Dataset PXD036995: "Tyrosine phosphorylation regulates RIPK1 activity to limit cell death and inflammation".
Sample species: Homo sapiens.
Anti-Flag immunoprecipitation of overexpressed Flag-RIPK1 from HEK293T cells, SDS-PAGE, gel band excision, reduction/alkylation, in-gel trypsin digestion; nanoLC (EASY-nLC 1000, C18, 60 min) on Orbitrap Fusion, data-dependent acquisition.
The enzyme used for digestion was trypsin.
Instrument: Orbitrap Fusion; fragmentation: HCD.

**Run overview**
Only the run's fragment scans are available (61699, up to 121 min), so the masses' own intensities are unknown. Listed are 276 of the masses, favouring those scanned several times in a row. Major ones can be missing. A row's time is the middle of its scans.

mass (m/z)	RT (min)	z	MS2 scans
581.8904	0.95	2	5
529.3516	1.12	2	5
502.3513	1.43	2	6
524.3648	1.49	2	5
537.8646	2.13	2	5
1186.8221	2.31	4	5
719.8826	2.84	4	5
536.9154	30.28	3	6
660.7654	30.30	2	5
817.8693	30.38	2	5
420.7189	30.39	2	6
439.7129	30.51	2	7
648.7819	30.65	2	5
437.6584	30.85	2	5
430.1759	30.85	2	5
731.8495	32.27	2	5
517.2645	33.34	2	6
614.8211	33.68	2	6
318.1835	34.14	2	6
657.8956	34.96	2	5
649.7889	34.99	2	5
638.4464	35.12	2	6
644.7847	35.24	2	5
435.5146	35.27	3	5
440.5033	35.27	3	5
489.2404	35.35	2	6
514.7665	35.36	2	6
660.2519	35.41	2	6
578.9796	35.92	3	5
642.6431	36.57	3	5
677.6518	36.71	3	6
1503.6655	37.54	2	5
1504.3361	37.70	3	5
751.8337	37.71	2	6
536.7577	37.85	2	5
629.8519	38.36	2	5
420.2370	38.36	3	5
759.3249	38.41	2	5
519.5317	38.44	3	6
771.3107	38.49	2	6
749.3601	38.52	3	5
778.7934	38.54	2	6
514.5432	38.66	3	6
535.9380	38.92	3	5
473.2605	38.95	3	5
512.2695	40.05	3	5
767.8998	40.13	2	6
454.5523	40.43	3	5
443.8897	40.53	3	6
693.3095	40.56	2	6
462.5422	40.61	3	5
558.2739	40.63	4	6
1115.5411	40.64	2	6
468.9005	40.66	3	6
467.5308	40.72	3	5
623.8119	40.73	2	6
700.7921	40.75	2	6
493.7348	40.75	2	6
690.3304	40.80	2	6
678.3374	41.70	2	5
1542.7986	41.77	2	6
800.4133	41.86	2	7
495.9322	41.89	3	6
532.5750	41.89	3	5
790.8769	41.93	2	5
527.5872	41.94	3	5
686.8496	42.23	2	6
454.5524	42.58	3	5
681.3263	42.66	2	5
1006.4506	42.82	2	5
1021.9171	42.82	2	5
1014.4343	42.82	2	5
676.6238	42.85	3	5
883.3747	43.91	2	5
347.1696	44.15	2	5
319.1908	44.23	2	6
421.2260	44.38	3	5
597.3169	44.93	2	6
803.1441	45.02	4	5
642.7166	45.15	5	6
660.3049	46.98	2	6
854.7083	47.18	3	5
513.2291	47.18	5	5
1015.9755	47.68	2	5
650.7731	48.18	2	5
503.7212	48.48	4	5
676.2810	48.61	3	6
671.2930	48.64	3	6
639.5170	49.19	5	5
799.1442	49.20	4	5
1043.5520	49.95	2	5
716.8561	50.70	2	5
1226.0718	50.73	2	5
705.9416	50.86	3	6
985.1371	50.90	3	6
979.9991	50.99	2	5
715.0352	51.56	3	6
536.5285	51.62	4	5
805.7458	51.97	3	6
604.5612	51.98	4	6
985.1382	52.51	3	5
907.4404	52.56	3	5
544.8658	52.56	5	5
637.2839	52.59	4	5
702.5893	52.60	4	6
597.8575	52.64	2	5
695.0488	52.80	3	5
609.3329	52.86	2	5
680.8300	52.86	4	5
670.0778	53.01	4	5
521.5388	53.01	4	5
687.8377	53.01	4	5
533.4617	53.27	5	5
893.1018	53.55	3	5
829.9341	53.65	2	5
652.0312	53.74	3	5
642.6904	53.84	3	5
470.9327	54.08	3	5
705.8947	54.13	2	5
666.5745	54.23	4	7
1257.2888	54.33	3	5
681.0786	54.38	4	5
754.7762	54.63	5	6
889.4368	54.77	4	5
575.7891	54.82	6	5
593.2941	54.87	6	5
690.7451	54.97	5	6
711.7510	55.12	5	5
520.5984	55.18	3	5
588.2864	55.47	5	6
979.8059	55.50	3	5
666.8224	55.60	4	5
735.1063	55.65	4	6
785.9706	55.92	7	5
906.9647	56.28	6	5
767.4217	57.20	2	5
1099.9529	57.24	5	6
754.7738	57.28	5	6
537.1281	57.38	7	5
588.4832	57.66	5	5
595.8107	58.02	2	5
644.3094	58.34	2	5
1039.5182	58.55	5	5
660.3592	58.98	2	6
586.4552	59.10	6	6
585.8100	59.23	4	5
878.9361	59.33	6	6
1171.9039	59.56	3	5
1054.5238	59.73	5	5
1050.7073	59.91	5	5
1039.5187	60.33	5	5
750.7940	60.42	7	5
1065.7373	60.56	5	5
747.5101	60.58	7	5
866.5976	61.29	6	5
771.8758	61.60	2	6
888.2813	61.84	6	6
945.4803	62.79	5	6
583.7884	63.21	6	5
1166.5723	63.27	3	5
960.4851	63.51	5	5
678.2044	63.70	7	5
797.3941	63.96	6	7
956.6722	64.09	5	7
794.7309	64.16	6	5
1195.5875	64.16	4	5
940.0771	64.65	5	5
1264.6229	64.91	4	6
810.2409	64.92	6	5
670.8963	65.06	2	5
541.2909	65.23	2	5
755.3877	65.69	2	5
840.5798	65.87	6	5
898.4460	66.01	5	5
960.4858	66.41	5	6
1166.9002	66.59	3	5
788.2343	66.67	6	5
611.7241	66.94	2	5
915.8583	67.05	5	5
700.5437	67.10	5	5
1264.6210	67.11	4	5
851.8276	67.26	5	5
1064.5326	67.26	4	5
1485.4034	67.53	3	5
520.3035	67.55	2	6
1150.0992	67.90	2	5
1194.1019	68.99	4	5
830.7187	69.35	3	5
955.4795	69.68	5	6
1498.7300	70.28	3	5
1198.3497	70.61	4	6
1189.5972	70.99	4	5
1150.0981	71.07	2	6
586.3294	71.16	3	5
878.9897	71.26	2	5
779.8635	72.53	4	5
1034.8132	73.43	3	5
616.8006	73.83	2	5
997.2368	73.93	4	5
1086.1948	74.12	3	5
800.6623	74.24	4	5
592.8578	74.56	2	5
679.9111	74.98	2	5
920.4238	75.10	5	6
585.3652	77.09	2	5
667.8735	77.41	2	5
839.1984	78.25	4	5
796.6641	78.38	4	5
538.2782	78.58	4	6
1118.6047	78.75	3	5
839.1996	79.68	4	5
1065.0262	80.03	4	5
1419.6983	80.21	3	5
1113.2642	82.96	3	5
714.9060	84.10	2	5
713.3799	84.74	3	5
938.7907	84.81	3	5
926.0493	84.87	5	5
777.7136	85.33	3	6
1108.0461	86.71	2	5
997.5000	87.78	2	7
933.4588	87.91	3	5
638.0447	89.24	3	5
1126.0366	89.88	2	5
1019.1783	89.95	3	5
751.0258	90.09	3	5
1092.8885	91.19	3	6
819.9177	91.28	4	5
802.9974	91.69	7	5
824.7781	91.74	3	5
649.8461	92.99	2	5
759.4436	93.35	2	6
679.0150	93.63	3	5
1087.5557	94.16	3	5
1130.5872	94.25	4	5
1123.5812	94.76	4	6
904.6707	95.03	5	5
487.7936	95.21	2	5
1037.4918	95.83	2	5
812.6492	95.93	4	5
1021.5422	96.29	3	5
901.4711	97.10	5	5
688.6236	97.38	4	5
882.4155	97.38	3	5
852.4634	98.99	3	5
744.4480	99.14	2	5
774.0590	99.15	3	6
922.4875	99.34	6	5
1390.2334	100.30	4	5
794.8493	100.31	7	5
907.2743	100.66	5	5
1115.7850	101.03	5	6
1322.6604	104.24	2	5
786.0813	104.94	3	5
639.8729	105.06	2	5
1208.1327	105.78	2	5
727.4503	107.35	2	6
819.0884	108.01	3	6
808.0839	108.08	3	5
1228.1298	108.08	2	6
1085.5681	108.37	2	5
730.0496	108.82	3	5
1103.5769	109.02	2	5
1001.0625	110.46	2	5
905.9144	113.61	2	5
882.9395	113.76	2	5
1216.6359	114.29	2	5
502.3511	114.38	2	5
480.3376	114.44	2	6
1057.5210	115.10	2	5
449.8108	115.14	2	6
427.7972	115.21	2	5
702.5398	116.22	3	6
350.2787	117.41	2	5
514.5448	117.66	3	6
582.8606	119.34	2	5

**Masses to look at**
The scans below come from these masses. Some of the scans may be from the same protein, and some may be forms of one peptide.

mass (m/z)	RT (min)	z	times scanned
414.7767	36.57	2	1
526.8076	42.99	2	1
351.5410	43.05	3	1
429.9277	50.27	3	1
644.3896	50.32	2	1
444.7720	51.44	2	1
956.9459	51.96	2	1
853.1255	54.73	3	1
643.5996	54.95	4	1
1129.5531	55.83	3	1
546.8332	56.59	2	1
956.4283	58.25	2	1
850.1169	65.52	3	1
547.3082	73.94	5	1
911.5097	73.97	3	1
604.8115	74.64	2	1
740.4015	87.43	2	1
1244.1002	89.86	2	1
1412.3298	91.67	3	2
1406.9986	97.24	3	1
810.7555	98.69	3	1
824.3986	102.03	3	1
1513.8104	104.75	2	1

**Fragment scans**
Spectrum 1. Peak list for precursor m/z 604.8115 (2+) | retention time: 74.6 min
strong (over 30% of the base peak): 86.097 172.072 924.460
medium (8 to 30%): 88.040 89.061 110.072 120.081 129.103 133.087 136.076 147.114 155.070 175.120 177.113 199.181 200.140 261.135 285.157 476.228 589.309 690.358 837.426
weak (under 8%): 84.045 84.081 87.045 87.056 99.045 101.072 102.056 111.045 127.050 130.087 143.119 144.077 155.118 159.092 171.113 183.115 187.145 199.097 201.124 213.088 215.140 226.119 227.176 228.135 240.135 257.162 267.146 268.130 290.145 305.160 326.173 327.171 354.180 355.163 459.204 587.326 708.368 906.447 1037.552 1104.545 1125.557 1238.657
Sequences that fit:
1. NGISFTIWDR, confident, 99%
Protein: Ubiquitin-like modifier-activating enzyme 6 (UBA6, A0AVT1)
Annotation: 175.120 y(1) | 290.145 y(2) | 476.228 y(3) | 589.309 y(4) | 690.358 y(5) | 837.426 y(6) | 924.460 y(7) | 1037.552 y(8) | 172.072 b(2) | 285.157 b(3) | 459.204 y(3)-NH3 | 906.447 y(7)-H2O | 267.146 b(3)-H2O | 268.130 b(3)-NH3 | 354.180 b(4)-H2O | 355.163 b(4)-NH3 | 87.056 a(1) | 144.077 a(2) | 257.162 a(3) | 143.119 internal GI-CO | 171.113 internal GI | 183.115 internal IS-H2O | 187.145 internal TI-CO | 201.124 internal IS | 215.140 internal TI | 86.097 immonium L/I | 88.040 immonium D | 120.081 immonium F | 159.092 immonium W

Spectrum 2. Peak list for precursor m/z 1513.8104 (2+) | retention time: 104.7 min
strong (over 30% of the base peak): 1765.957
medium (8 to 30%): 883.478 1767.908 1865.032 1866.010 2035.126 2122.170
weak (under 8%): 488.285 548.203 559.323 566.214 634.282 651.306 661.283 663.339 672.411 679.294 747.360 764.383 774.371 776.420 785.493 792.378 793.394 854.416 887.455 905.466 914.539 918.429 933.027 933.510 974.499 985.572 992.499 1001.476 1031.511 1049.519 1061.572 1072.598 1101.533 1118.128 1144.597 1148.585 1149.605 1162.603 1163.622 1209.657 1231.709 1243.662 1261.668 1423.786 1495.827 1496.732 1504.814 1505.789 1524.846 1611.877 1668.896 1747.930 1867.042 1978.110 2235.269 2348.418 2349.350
Sequences that fit:
1. ESSFDIILSGLVPGSTTLHSAEILAEIAR, confident, 99%
Protein: Anamorsin (CIAPIN1, Q6FI81)
Annotation: 488.285 y(4) | 559.323 y(5) | 672.411 y(6) | 785.493 y(7) | 914.539 y(8) | 985.572 y(9) | 1072.598 y(10) | 1209.657 y(11) | 1423.786 y(13) | 1524.846 y(14) | 1611.877 y(15) | 1668.896 y(16) | 1765.957 y(17) | 883.478 y(17)(2+) | 1865.032 y(18) | 933.027 y(18)(2+) | 1978.110 y(19) | 2035.126 y(20) | 2122.170 y(21) | 1061.572 y(21)(2+) | 2235.269 y(22) | 1118.128 y(22)(2+) | 566.214 b(5) | 679.294 b(6) | 792.378 b(7) | 905.466 b(8) | 992.499 b(9) | 1049.519 b(10) | 1162.603 b(11) | 1261.668 b(12) | 1747.930 y(17)-H2O | 548.203 b(5)-H2O | 661.283 b(6)-H2O | 774.371 b(7)-H2O | 887.455 b(8)-H2O | 974.499 b(9)-H2O | 1031.511 b(10)-H2O | 1144.597 b(11)-H2O | 1243.662 b(12)-H2O | 651.306 a(6) | 764.383 a(7) | 1504.814 precursor-H2O(2+)

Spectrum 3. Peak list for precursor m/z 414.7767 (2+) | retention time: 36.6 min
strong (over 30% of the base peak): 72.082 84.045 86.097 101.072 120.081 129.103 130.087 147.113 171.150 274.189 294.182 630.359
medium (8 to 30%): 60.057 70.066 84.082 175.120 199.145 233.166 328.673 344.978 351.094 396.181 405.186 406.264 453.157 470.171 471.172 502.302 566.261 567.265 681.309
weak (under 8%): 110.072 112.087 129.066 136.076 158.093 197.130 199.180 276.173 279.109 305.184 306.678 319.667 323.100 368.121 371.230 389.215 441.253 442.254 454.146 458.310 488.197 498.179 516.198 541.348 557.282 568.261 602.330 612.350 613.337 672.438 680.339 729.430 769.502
Sequences that fit:
1. RALLSLR, probable, 90%
Protein: Melanoma-associated antigen D2 (MAGED2, Q9UNF1) (or a close relative)
Annotation: 175.120 y(1) | 672.438 y(6) | 541.348 b(5) | 158.093 y(1)-NH3 | 406.264 precursor-NH3(2+) | 86.097 immonium L/I | 112.087 immonium R-NH3
Probable co-eluting peptide: VVQLDVR/2 at m/z 414.75, with 199.145 b(2) | 274.189 y(2) | 389.215 y(3) | 502.302 y(4) | 630.359 y(5) | 729.430 y(6)

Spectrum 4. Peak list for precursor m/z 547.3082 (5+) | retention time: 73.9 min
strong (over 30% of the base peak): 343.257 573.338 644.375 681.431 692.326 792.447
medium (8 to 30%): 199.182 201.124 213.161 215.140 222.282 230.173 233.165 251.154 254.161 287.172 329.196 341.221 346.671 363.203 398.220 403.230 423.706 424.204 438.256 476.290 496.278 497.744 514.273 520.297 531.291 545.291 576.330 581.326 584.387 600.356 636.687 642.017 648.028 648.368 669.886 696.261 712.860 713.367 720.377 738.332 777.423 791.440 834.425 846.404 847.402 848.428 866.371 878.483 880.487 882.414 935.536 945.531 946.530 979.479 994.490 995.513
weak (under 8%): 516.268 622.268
Sequences that fit:
1. RPPSPIKFDLNEPLHLSFLQNAAK, probable, 90%
Protein: Ubiquitin-like modifier-activating enzyme 6 (UBA6, A0AVT1)
Annotation: 403.230 y(4) | 531.291 y(5) | 644.375 y(6) | 791.440 y(7) | 878.483 y(8) | 496.278 y(9)(2+) | 669.886 y(12)(2+) | 254.161 b(2) | 576.330 b(10)(2+) | 581.326 b(15)(3+) | 648.028 b(17)(3+) | 777.423 b(20)(3+) | 201.124 y(2)-NH3 | 648.368 b(17)(3+) 13C

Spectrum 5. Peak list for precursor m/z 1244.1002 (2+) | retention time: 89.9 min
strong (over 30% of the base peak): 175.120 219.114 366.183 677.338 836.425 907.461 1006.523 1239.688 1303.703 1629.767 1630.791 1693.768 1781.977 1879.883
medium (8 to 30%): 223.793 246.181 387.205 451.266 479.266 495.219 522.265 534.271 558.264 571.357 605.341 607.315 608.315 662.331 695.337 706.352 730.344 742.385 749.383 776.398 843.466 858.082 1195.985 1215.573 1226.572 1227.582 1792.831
Sequences that fit:
1. AFFIESVC[Carbamidomethyl]DDPTVVASNIM[Oxidation]EVK, confident, 99%
Protein: 6-phosphofructo-2-kinase/fructose-2,6-bisphosphatase 3 (PFKFB3, Q16875)
Annotation: 246.181 y(2) | 522.265 y(4) | 749.383 y(6) | 836.425 y(7) | 907.461 y(8) | 1006.523 y(9) | 1303.703 y(12) | 1693.768 y(15) | 1792.831 y(16) | 1879.883 y(17) | 219.114 b(2) | 366.183 b(3) | 479.266 b(4) | 608.315 b(5) | 695.337 b(6) | 677.338 b(6)-H2O | 776.398 b(7)-H2O

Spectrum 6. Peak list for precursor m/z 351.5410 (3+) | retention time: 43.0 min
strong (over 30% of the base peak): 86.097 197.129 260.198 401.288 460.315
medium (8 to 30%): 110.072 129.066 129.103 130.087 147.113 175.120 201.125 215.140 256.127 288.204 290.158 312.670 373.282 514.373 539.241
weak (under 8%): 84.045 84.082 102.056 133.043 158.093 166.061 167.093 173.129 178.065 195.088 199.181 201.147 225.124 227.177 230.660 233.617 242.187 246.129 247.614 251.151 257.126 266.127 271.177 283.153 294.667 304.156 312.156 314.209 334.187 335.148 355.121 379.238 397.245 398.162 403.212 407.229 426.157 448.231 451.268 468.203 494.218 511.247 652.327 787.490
Sequences that fit:
1. AGHC[Carbamidomethyl]LLLLR, confident, 99%
Protein: Uncharacterized protein CXorf38 (CXorf38, Q8TB03)
Annotation: 175.120 y(1) | 288.204 y(2) | 401.288 y(3) | 201.147 y(3)(2+) | 514.373 y(4) | 787.490 y(6) | 129.066 b(2) | 266.127 b(3) | 426.157 b(4) | 539.241 b(5) | 652.327 b(6) | 158.093 y(1)-NH3 | 271.177 y(2)-NH3 | 398.162 a(4) | 511.247 a(5) | 167.093 internal GH-CO | 195.088 internal GH | 199.181 internal LL-CO | 227.177 internal LL | 355.121 internal GHC[Carbamidomethyl] | 468.203 internal GHC[Carbamidomethyl]L | 86.097 immonium L/I | 110.072 immonium H | 133.043 immonium C(cam)

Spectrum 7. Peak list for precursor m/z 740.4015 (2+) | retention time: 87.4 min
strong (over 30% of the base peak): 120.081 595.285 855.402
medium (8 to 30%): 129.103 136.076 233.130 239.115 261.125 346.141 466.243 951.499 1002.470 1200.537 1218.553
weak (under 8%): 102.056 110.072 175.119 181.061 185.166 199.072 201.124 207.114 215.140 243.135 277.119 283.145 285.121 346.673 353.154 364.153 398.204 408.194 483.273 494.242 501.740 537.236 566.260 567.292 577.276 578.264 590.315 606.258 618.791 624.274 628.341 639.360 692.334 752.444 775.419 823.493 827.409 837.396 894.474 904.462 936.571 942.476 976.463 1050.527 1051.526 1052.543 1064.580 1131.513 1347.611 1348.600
Sequences that fit:
1. GASSLLGPEGFFLGK, possible, 60%
Protein: Carbohydrate deacetylase (YDJC, A8MPS7), if the peptide is right
Annotation: 894.474 y(8) | 951.499 y(9) | 1064.580 y(10) | 129.103 y(1)-H2O | 285.121 b(4)-H2O | 398.204 b(5)-H2O | 578.264 internal PEGFF | 102.056 immonium E | 120.081 immonium F

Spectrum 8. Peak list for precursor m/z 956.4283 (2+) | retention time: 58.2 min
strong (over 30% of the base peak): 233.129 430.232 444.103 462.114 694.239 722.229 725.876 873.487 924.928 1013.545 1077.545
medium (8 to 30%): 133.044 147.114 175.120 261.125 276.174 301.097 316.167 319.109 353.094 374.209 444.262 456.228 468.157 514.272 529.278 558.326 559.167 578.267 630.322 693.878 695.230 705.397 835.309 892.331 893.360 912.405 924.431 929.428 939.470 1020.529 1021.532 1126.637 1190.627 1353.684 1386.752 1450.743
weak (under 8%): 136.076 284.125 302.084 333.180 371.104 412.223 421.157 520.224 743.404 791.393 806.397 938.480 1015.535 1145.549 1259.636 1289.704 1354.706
Sequences that fit:
1. C[Pyro-carbamidomethyl]ASC[Carbamidomethyl]PYLGM[Oxidation]PAFKPGEK, likely, 70%
Protein: Anamorsin (CIAPIN1, Q6FI81), if the peptide is right
Annotation: 147.114 y(1) | 333.180 y(3) | 430.232 y(4) | 558.326 y(5) | 705.397 y(6) | 873.487 y(8) | 1020.529 y(9) | 1077.545 y(10) | 1190.627 y(11) | 1353.684 y(12) | 1450.743 y(13) | 725.876 y(13)(2+) | 302.084 b(3) | 462.114 b(4) | 559.167 b(5) | 722.229 b(6) | 835.309 b(7) | 892.331 b(8) | 412.223 y(4)-H2O | 1013.545 y(10)-CH4SO | 1126.637 y(11)-CH4SO | 1386.752 y(13)-CH4SO | 693.878 y(13)-CH4SO(2+) | 444.103 b(4)-H2O | 694.239 a(6) | 924.431 precursor-CH4SO(2+) | 233.129 internal PY-CO | 261.125 internal PY | 276.174 internal FK | 284.125 internal PGE | 301.097 internal ASC[Carbamidomethyl]-H2O | 316.167 internal PAF | 319.109 internal ASC[Carbamidomethyl] | 374.209 internal PYL | 421.157 internal C[Carbamidomethyl]PY | 444.262 internal PAFK | 578.267 internal PYLGM[Oxidation] | 133.044 immonium C(cam) | 136.076 immonium Y | 924.928 precursor-CH4SO(2+) 13C | 1021.532 y(9) 13C

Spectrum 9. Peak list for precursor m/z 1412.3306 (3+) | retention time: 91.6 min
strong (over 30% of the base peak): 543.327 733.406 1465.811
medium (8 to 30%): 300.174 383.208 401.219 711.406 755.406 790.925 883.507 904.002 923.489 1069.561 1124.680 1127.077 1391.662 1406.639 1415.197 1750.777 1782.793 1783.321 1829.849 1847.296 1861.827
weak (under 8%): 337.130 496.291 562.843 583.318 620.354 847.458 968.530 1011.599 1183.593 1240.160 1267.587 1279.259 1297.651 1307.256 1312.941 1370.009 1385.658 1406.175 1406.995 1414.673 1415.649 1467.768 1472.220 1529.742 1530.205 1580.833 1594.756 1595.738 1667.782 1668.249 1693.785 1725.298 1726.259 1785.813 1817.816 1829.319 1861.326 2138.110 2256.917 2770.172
Sequences that fit:
1. LWTLSANDM[Oxidation]EDDSM[Oxidation]DLIDSDELLDPEDLKKPDPASLR, confident, 99%
Protein: Anamorsin (CIAPIN1, Q6FI81)
Annotation: 543.327 y(5) | 755.406 y(7) | 883.507 y(8) | 1011.599 y(9) | 1124.680 y(10) | 562.843 y(10)(2+) | 620.354 y(11)(2+) | 1465.811 y(13) | 733.406 y(13)(2+) | 1580.833 y(14) | 790.925 y(14)(2+) | 847.458 y(15)(2+) | 904.002 y(16)(2+) | 968.530 y(17)(2+) | 2138.110 y(19) | 1069.561 y(19)(2+) | 1127.077 y(20)(2+) | 1183.593 y(21)(2+) | 1240.160 y(22)(2+) | 1297.651 y(23)(2+) | 1414.673 y(25)(2+) | 1472.220 y(26)(2+) | 1529.742 y(27)(2+) | 1667.782 y(29)(2+) | 1725.298 y(30)(2+) | 1817.816 y(32)(2+) | 1861.326 y(33)(2+) | 300.174 b(2) | 401.219 b(3) | 2770.172 b(24) | 1406.175 y(25)-NH3(2+) | 1785.813 y(32)-CH4SO(2+) | 383.208 b(3)-H2O | 496.291 b(4)-H2O | 583.318 b(5)-H2O | 1668.249 b(29)-NH3(2+) | 1406.639 precursor-NH3(3+) | 711.406 internal PEDLKK | 1861.827 y(33)(2+) 13C

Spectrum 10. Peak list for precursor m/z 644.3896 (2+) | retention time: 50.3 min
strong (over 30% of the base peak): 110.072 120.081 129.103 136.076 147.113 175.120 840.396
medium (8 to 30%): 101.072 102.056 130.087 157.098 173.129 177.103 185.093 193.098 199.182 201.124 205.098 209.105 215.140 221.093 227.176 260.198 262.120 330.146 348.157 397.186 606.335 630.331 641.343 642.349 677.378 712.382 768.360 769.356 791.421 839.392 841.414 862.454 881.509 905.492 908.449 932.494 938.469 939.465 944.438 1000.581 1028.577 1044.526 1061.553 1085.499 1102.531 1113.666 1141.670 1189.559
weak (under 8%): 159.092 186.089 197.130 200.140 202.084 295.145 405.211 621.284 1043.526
Sequences that fit:
1. ILRPGGC[Propionamide]LFLK, likely, 65%
Protein: Anamorsin (CIAPIN1, Q6FI81), if the peptide is right
Annotation: 147.113 y(1) | 260.198 y(2) | 905.492 y(8) | 227.176 b(2) | 881.509 b(8) | 1028.577 b(9) | 1141.670 b(10) | 129.103 y(1)-H2O | 130.087 y(1)-NH3 | 677.378 y(5)-NH3 | 791.421 y(7)-NH3 | 199.182 a(2) | 1000.581 a(9) | 1113.666 a(10) | 120.081 immonium F

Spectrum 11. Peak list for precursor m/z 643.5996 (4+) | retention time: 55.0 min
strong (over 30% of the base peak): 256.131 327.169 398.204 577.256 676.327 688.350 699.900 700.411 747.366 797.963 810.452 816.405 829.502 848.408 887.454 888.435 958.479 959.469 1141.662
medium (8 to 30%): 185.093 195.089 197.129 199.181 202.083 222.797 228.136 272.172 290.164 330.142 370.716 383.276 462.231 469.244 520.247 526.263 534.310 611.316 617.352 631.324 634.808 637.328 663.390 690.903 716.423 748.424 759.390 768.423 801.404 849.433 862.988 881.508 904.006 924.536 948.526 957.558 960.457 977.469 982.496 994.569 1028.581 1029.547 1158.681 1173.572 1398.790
Sequences that fit:
1. ILRPGGC[Propionamide]LFLKEPVETAVDNNSK, likely, 65%
Protein: Anamorsin (CIAPIN1, Q6FI81), if the peptide is right
Annotation: 462.231 y(4) | 577.256 y(5) | 676.327 y(6) | 747.366 y(7) | 848.408 y(8) | 977.469 y(9) | 1173.572 y(11) | 383.276 b(3) | 768.423 b(7) | 881.508 b(8) | 1028.581 b(9) | 1141.662 b(10) | 1398.790 b(12) | 699.900 b(12)(2+) | 748.424 b(13)(2+) | 797.963 b(14)(2+) | 948.526 b(17)(2+) | 690.903 b(12)-H2O(2+) | 904.006 b(16)-H2O(2+) | 199.181 a(2)

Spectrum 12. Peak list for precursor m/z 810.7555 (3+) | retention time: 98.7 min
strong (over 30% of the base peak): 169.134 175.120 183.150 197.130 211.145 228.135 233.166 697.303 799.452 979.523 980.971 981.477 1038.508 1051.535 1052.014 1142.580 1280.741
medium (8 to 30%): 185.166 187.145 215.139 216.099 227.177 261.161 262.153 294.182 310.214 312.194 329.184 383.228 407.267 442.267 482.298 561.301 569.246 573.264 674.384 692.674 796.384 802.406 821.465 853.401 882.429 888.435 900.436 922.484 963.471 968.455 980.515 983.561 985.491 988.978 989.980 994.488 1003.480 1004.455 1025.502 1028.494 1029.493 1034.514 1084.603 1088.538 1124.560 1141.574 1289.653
Sequences that fit:
1. NKSENPMVQLFYGTFLTEGVR, probable, 90%
Protein: Ubiquitin carboxyl-terminal hydrolase 28 (USP28, Q96RU2)
Annotation: 175.120 y(1) | 561.301 y(5) | 674.384 y(6) | 821.465 y(7) | 922.484 y(8) | 979.523 y(9) | 1142.580 y(10) | 1289.653 y(11) | 573.264 b(5) | 900.436 b(8) | 1028.494 b(9) | 1141.574 b(10) | 329.184 y(6)-NH3(2+) | 882.429 b(8)-H2O | 1124.560 b(10)-NH3 | 796.384 b(14)-H2O(2+)

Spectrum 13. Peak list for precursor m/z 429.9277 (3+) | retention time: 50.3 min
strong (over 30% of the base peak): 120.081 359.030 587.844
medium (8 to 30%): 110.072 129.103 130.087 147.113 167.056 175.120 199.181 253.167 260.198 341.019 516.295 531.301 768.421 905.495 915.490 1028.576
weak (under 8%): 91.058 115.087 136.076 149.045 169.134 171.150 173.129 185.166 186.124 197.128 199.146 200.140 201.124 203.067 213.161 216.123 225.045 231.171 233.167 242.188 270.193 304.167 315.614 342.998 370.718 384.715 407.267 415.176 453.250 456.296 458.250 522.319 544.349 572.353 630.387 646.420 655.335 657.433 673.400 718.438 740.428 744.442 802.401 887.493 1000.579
Sequences that fit:
1. ILRPGGC[Propionamide]LFLK, likely, 70%
Protein: Anamorsin (CIAPIN1, Q6FI81), if the peptide is right
Annotation: 147.113 y(1) | 260.198 y(2) | 407.267 y(3) | 905.495 y(8) | 453.250 y(8)(2+) | 531.301 y(9)(2+) | 587.844 y(10)(2+) | 768.421 b(7) | 384.715 b(7)(2+) | 1028.576 b(9) | 129.103 y(1)-H2O | 130.087 y(1)-NH3 | 242.188 y(2)-H2O | 199.181 a(2) | 740.428 a(7) | 1000.579 a(9) | 120.081 immonium F

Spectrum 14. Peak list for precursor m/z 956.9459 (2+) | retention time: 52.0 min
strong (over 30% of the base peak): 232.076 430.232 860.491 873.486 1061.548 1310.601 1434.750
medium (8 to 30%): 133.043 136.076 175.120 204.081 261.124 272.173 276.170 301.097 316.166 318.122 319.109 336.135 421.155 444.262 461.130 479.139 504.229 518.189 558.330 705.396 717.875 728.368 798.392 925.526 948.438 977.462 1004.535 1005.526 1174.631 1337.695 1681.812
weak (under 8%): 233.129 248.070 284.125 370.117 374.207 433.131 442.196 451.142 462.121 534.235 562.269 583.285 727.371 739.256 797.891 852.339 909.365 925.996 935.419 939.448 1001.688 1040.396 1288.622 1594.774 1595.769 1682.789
Sequences that fit:
1. C[Carbamidomethyl]ASC[Carbamidomethyl]PYLGMPAFKPGEK, confident, 99%
Protein: Anamorsin (CIAPIN1, Q6FI81)
Annotation: 430.232 y(4) | 558.330 y(5) | 705.396 y(6) | 873.486 y(8) | 1004.535 y(9) | 1061.548 y(10) | 1174.631 y(11) | 1337.695 y(12) | 1434.750 y(13) | 717.875 y(13)(2+) | 1594.774 y(14) | 797.891 y(14)(2+) | 1681.812 y(15) | 232.076 b(2) | 319.109 b(3) | 479.139 b(4) | 739.256 b(6) | 852.339 b(7) | 909.365 b(8) | 1040.396 b(9) | 301.097 b(3)-H2O | 461.130 b(4)-H2O | 133.043 a(1) | 204.081 a(2) | 451.142 a(4) | 948.438 precursor-NH3(2+) | 233.129 internal PY-CO | 248.070 internal SC[Carbamidomethyl] | 261.124 internal PY | 276.170 internal FK | 284.125 internal PGE | 316.166 internal PAF | 374.207 internal PYL | 421.155 internal C[Carbamidomethyl]PY | 444.262 internal PAFK | 562.269 internal PYLGM | 136.076 immonium Y | 798.392 y(14)(2+) 13C | 1595.769 y(14) 13C

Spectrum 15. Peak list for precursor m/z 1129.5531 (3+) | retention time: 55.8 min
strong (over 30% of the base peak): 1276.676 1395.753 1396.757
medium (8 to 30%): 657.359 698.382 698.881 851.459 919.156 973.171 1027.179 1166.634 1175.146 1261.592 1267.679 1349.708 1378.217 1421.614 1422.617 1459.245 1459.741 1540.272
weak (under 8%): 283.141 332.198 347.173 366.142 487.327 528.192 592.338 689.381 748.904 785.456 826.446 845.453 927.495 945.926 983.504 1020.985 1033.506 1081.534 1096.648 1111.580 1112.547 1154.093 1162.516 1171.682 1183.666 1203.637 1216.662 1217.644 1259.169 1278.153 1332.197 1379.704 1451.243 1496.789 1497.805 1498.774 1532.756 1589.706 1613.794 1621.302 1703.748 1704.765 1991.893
Sequences that fit:
1. AFQYVETHGEVC[Carbamidomethyl]PANWTPDSPTIKPSPAASK isolated at M+1, likely, 75%
2. AFQYVETHGEVC[Carbamidomethyl]PAN[Deamidated]WTPDSPTIKPSPAASK, unlikely, 10%
Protein: Thioredoxin-dependent peroxide reductase, mitochondrial (PRDX3, P30048)
Annotation for the first candidate: 657.359 y(7) | 785.456 y(8) | 1096.648 y(11) | 1183.666 y(12) | 592.338 y(12)(2+) | 1395.753 y(14) | 698.382 y(14)(2+) | 1496.789 y(15) | 748.904 y(15)(2+) | 1112.547 y(21)(2+) | 347.173 b(3) | 1162.516 b(10) | 1261.592 b(11) | 1421.614 b(12) | 1589.706 b(14) | 1703.748 b(15) | 1166.634 y(12)-NH3 | 689.381 y(14)-H2O(2+) | 283.141 internal PAN | 698.881 y(14)(2+) 13C | 1396.757 y(14) 13C | 1422.617 b(12) 13C | 1497.805 y(15) 13C | 1704.765 b(15) 13C

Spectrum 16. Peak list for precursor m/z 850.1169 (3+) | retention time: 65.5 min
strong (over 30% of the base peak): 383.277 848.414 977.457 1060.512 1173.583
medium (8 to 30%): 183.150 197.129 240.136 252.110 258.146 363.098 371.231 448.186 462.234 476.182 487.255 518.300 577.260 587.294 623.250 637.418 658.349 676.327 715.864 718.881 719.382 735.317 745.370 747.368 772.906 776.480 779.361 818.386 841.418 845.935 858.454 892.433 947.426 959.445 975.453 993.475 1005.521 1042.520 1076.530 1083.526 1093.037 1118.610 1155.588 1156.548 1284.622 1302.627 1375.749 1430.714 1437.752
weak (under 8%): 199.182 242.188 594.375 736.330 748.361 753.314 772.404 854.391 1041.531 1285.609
Sequences that fit:
1. ILRPGGC[Trioxidation]LFLKEPVETAVDNNSK, probable, 90%
Protein: Anamorsin (CIAPIN1, Q6FI81)
Annotation: 462.234 y(4) | 577.260 y(5) | 676.327 y(6) | 747.368 y(7) | 848.414 y(8) | 977.457 y(9) | 1076.530 y(10) | 1173.583 y(11) | 587.294 y(11)(2+) | 1302.627 y(12) | 1430.714 y(13) | 715.864 y(13)(2+) | 772.404 y(14)(2+) | 845.935 y(15)(2+) | 1083.526 y(20)(2+) | 383.277 b(3) | 594.375 b(6) | 745.370 b(7) | 858.454 b(8) | 1005.521 b(9) | 1118.610 b(10) | 1375.749 b(12) | 959.445 y(9)-H2O | 1156.548 y(11)-NH3 | 1284.622 y(12)-H2O | 1285.609 y(12)-NH3 | 841.418 b(8)-NH3 | 199.182 a(2) | 197.129 internal PV | 240.136 internal KE-H2O | 242.188 internal LK | 258.146 internal KE | 363.098 internal PGGC[Trioxidation] | 371.231 internal LKE | 476.182 internal PGGC[Trioxidation]L | 518.300 internal FLKE | 623.250 internal PGGC[Trioxidation]LF | 772.906 y(14)(2+) 13C

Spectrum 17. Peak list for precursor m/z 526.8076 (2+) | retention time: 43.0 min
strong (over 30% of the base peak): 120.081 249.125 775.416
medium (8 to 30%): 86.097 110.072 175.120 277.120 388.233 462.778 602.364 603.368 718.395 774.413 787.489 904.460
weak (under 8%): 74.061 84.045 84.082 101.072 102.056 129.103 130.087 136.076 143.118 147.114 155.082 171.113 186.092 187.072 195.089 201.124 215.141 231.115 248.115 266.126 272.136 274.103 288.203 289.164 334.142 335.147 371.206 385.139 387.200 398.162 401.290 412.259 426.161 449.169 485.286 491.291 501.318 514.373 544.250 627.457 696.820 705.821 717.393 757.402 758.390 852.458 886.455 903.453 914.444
The same neutral mass as scan 6, in a different charge state and at about the same time. Shared peaks include scan 6's b(3), b(4), y(1), y(2), y(3), y(4) and y(6).
Sequences that fit:
1. AGHC[Carbamidomethyl]LLLLR, confident, 99%
Protein: Uncharacterized protein CXorf38 (CXorf38, Q8TB03)
Annotation: 175.120 y(1) | 288.203 y(2) | 401.290 y(3) | 514.373 y(4) | 627.457 y(5) | 787.489 y(6) | 462.778 y(7)(2+) | 491.291 y(8)(2+) | 266.126 b(3) | 426.161 b(4) | 248.115 b(3)-H2O | 101.072 a(2) | 398.162 a(4) | 86.097 immonium L/I | 110.072 immonium H
Probable co-eluting peptide: FEGDTLVNR/2 at m/z 525.77, with 277.120 b(2) | 289.164 y(2) | 334.142 b(3) | 388.233 y(3) | 449.169 b(4) | 501.318 y(4) | 602.364 y(5) | 717.393 y(6) | 774.413 y(7) | 903.453 y(8)

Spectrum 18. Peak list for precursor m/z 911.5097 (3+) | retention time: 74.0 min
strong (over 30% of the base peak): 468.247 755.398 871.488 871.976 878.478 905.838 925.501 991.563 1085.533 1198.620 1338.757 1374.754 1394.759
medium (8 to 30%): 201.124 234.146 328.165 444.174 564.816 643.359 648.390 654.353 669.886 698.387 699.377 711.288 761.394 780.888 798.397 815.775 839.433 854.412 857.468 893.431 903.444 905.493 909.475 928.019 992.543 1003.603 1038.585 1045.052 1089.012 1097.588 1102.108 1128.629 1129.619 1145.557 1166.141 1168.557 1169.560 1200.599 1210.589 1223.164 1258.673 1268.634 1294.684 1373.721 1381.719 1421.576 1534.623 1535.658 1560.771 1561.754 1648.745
Sequences that fit:
1. RPPSPIKFDLNEPLHLSFLQNAAK, probable, 90%
Protein: Ubiquitin-like modifier-activating enzyme 6 (UBA6, A0AVT1)
Annotation: 878.478 y(8) | 991.563 y(9) | 1128.629 y(10) | 564.816 y(10)(2+) | 1338.757 y(12) | 669.886 y(12)(2+) | 905.493 y(16)(2+) | 648.390 b(6) | 1038.585 b(9) | 1394.759 b(12) | 871.488 b(15)(2+) | 928.019 b(16)(2+) | 201.124 y(2)-NH3 | 905.838 precursor-NH3(3+)

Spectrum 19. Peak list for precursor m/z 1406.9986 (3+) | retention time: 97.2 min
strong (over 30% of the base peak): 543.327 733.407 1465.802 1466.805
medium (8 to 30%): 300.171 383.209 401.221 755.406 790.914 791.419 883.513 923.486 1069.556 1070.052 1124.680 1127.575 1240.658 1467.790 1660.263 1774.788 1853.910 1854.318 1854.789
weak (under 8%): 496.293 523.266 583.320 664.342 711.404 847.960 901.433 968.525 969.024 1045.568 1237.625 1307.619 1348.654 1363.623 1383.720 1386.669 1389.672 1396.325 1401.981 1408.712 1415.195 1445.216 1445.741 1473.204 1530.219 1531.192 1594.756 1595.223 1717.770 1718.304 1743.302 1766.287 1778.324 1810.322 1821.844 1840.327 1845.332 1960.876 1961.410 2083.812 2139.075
Sequences that fit:
1. LWTLSANDM[Oxidation]EDDSMDLIDSDELLDPEDLKKPDPASLR, possible, 45%
2. LWTLSANDMEDDSM[Oxidation]DLIDSDELLDPEDLKKPDPASLR, possible, 40%
Protein: Anamorsin (CIAPIN1, Q6FI81)
Annotation for the first candidate: 543.327 y(5) | 755.406 y(7) | 1124.680 y(10) | 1465.802 y(13) | 733.407 y(13)(2+) | 790.914 y(14)(2+) | 968.525 y(17)(2+) | 1069.556 y(19)(2+) | 300.171 b(2) | 401.221 b(3) | 383.209 b(3)-H2O | 496.293 b(4)-H2O | 583.320 b(5)-H2O | 711.404 internal PEDLKK | 791.419 y(14)(2+) 13C | 969.024 y(17)(2+) 13C | 1070.052 y(19)(2+) 13C | 1466.805 y(13) 13C

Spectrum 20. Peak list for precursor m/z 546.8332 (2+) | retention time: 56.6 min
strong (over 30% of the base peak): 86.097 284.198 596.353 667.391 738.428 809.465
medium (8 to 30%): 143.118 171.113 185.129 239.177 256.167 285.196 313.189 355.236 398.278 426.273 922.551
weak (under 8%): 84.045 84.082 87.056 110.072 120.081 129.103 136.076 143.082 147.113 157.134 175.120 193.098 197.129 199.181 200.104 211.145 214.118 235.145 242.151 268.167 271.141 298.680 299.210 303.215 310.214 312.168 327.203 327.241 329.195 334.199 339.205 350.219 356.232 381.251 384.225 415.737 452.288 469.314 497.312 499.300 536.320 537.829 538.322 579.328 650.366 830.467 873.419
Sequences that fit:
1. GLLAAAPGLGPR, confident, 99%
Protein: Uncharacterized protein CXorf38 (CXorf38, Q8TB03)
Annotation: 175.120 y(1) | 329.195 y(3) | 499.300 y(5) | 596.353 y(6) | 298.680 y(6)(2+) | 667.391 y(7) | 334.199 y(7)(2+) | 738.428 y(8) | 809.465 y(9) | 922.551 y(10) | 171.113 b(2) | 284.198 b(3) | 355.236 b(4) | 426.273 b(5) | 497.312 b(6) | 312.168 y(3)-NH3 | 579.328 y(6)-NH3 | 650.366 y(7)-NH3 | 143.118 a(2) | 327.241 a(4) | 398.278 a(5) | 469.314 a(6) | 537.829 precursor-H2O(2+) | 538.322 precursor-NH3(2+) | 143.082 internal AA | 157.134 internal LA-CO | 185.129 internal LA | 214.118 internal AAA | 256.167 internal LAA | 268.167 internal PGL | 327.203 internal LAAA | 339.205 internal APGL | 86.097 immonium L/I

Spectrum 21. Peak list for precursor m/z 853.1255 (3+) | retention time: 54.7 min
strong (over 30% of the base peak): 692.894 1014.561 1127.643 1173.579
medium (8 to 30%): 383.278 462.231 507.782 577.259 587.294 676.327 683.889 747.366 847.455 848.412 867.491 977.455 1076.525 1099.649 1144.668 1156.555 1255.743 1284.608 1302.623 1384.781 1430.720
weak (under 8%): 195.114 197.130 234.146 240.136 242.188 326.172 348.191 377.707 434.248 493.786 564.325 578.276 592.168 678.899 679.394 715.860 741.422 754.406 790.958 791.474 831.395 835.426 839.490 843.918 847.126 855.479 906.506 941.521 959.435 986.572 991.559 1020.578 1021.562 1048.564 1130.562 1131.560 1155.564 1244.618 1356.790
Against scan 16, the neutral mass is about 9.03 Da heavier. The peaks in common include that scan's y(8), y(9), y(10), y(11), y(11)(2+), y(12), y(13) and y(13)(2+). Moved by the same mass: that scan's b(7) to 754.406, b(8) to 867.491, b(9) to 1014.561, b(10) to 1127.643, b(12) to 1384.781.
Sequences that fit:
1. ILRPGGC[Carbamidomethyl]LFLKEPVETAVDNNSK, confident, 99%
Protein: Anamorsin (CIAPIN1, Q6FI81)
Annotation: 234.146 y(2) | 348.191 y(3) | 462.231 y(4) | 577.259 y(5) | 676.327 y(6) | 747.366 y(7) | 848.412 y(8) | 977.455 y(9) | 1076.525 y(10) | 1173.579 y(11) | 587.294 y(11)(2+) | 1302.623 y(12) | 1430.720 y(13) | 715.860 y(13)(2+) | 383.278 b(3) | 754.406 b(7) | 377.707 b(7)(2+) | 867.491 b(8) | 434.248 b(8)(2+) | 1014.561 b(9) | 507.782 b(9)(2+) | 1127.643 b(10) | 564.325 b(10)(2+) | 1255.743 b(11) | 1384.781 b(12) | 692.894 b(12)(2+) | 741.422 b(13)(2+) | 790.958 b(14)(2+) | 855.479 b(15)(2+) | 941.521 b(17)(2+) | 1048.564 b(19)(2+) | 831.395 y(8)-NH3 | 1155.564 y(11)-H2O | 1156.555 y(11)-NH3 | 1284.608 y(12)-H2O | 683.889 b(12)-H2O(2+) | 839.490 a(8) | 1099.649 a(10) | 1356.790 a(12) | 847.126 precursor-H2O(3+) | 847.455 precursor-NH3(3+) | 197.130 internal PV | 242.188 internal LK | 326.172 internal EPV

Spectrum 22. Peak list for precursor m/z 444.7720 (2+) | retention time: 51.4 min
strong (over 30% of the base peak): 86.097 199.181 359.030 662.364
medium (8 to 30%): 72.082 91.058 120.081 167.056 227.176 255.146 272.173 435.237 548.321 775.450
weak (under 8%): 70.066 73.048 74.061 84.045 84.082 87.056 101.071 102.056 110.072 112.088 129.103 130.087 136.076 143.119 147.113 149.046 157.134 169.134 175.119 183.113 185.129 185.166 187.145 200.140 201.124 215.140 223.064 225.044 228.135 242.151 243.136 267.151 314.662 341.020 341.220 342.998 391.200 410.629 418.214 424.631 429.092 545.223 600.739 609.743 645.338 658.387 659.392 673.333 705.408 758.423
Sequences that fit:
1. LLNLYPR, confident, 99%
Protein: Dihydropyrimidinase-related protein 5 (DPYSL5, Q9BPU6)
Annotation: 175.119 y(1) | 272.173 y(2) | 435.237 y(3) | 548.321 y(4) | 662.364 y(5) | 775.450 y(6) | 227.176 b(2) | 341.220 b(3) | 255.146 y(2)-NH3 | 418.214 y(3)-NH3 | 645.338 y(5)-NH3 | 758.423 y(6)-NH3 | 199.181 a(2) | 200.140 internal LN-CO | 228.135 internal LN | 391.200 internal NLY | 70.066 immonium P | 86.097 immonium L/I | 87.056 immonium N | 112.088 immonium R-NH3 | 136.076 immonium Y

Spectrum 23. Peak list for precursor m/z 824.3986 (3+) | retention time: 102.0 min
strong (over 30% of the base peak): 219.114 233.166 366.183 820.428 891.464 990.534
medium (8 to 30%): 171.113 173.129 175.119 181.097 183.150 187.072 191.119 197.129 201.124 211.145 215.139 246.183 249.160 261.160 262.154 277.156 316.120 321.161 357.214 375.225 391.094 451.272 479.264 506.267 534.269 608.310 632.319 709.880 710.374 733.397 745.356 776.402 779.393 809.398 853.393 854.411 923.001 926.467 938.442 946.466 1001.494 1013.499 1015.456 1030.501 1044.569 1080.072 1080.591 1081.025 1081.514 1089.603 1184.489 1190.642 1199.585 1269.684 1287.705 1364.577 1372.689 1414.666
Against scan 5, the neutral mass is about 16.01 Da lighter. Recurring here: scan 5's b(2), b(3), b(4), b(5) and y(2). Shifted by that mass: that scan's y(7) to 820.428, y(8) to 891.464, y(9) to 990.534, y(12) to 1287.705.
Sequences that fit:
1. AFFIESVC[Carbamidomethyl]DDPTVVASNIMEVK, probable, 90%
Protein: 6-phosphofructo-2-kinase/fructose-2,6-bisphosphatase 3 (PFKFB3, Q16875)
Annotation: 246.183 y(2) | 375.225 y(3) | 506.267 y(4) | 733.397 y(6) | 820.428 y(7) | 891.464 y(8) | 990.534 y(9) | 1089.603 y(10) | 1190.642 y(11) | 1287.705 y(12) | 219.114 b(2) | 366.183 b(3) | 479.264 b(4) | 608.310 b(5) | 1184.489 b(10) | 357.214 y(3)-H2O | 1269.684 y(12)-H2O | 776.402 b(7)-H2O | 191.119 a(2) | 451.272 a(4) | 171.113 internal VA | 173.129 internal TV-CO | 201.124 internal TV | 233.166 internal FI-CO | 261.160 internal FI | 391.094 internal C[Carbamidomethyl]DD

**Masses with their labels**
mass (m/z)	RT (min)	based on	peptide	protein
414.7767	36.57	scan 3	RALLSLR	MAGED2 (or a close relative)
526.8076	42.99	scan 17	AGHC[Carbamidomethyl]LLLLR	CXorf38
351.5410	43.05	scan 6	AGHC[Carbamidomethyl]LLLLR	CXorf38
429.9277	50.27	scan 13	ILRPGGC[Propionamide]LFLK (uncertain)	CIAPIN1, if the peptide is right
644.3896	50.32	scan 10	ILRPGGC[Propionamide]LFLK (uncertain)	CIAPIN1, if the peptide is right
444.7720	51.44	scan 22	LLNLYPR	DPYSL5
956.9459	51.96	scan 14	C[Carbamidomethyl]ASC[Carbamidomethyl]PYLGMPAFKPGEK	CIAPIN1
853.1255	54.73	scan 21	ILRPGGC[Carbamidomethyl]LFLKEPVETAVDNNSK	CIAPIN1
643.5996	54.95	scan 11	ILRPGGC[Propionamide]LFLKEPVETAVDNNSK (uncertain)	CIAPIN1, if the peptide is right
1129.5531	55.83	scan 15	AFQYVETHGEVC[Carbamidomethyl]PANWTPDSPTIKPSPAASK isolated at M+1 (uncertain)	PRDX3
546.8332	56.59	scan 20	GLLAAAPGLGPR	CXorf38
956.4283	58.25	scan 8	C[Pyro-carbamidomethyl]ASC[Carbamidomethyl]PYLGM[Oxidation]PAFKPGEK (uncertain)	CIAPIN1, if the peptide is right
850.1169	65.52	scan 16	ILRPGGC[Trioxidation]LFLKEPVETAVDNNSK	CIAPIN1
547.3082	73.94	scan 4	RPPSPIKFDLNEPLHLSFLQNAAK	UBA6
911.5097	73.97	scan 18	RPPSPIKFDLNEPLHLSFLQNAAK	UBA6
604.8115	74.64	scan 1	NGISFTIWDR	UBA6
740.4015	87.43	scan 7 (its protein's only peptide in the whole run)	GASSLLGPEGFFLGK (uncertain)	YDJC, if the peptide is right (rests on one peptide)
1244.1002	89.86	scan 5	AFFIESVC[Carbamidomethyl]DDPTVVASNIM[Oxidation]EVK	PFKFB3
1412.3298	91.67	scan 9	LWTLSANDM[Oxidation]EDDSM[Oxidation]DLIDSDELLDPEDLKKPDPASLR	CIAPIN1
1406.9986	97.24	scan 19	LWTLSANDM[Oxidation]EDDSMDLIDSDELLDPEDLKKPDPASLR (site uncertain)	CIAPIN1
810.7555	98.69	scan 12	NKSENPMVQLFYGTFLTEGVR	USP28
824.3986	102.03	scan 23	AFFIESVC[Carbamidomethyl]DDPTVVASNIMEVK	PFKFB3
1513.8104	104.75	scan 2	ESSFDIILSGLVPGSTTLHSAEILAEIAR	CIAPIN1

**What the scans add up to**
- Scans 1, 4 and 18: 2 peptides of Ubiquitin-like modifier-activating enzyme 6 (UBA6, A0AVT1). These scans cover residues 740-763 and 948-957 of its 1052 residues.
- Scans 2, 9, 14, 16, 19 and 21: 4 peptides of Anamorsin (CIAPIN1, Q6FI81). These scans cover residues 57-108, 197-233 and 285-301 of its 312 residues. Scans 8, 10, 11 and 13 may belong here too.
- Scans 6, 17 and 20: 2 peptides of Uncharacterized protein CXorf38 (CXorf38, Q8TB03). These scans cover residues 21-29 and 46-57 of its 319 residues.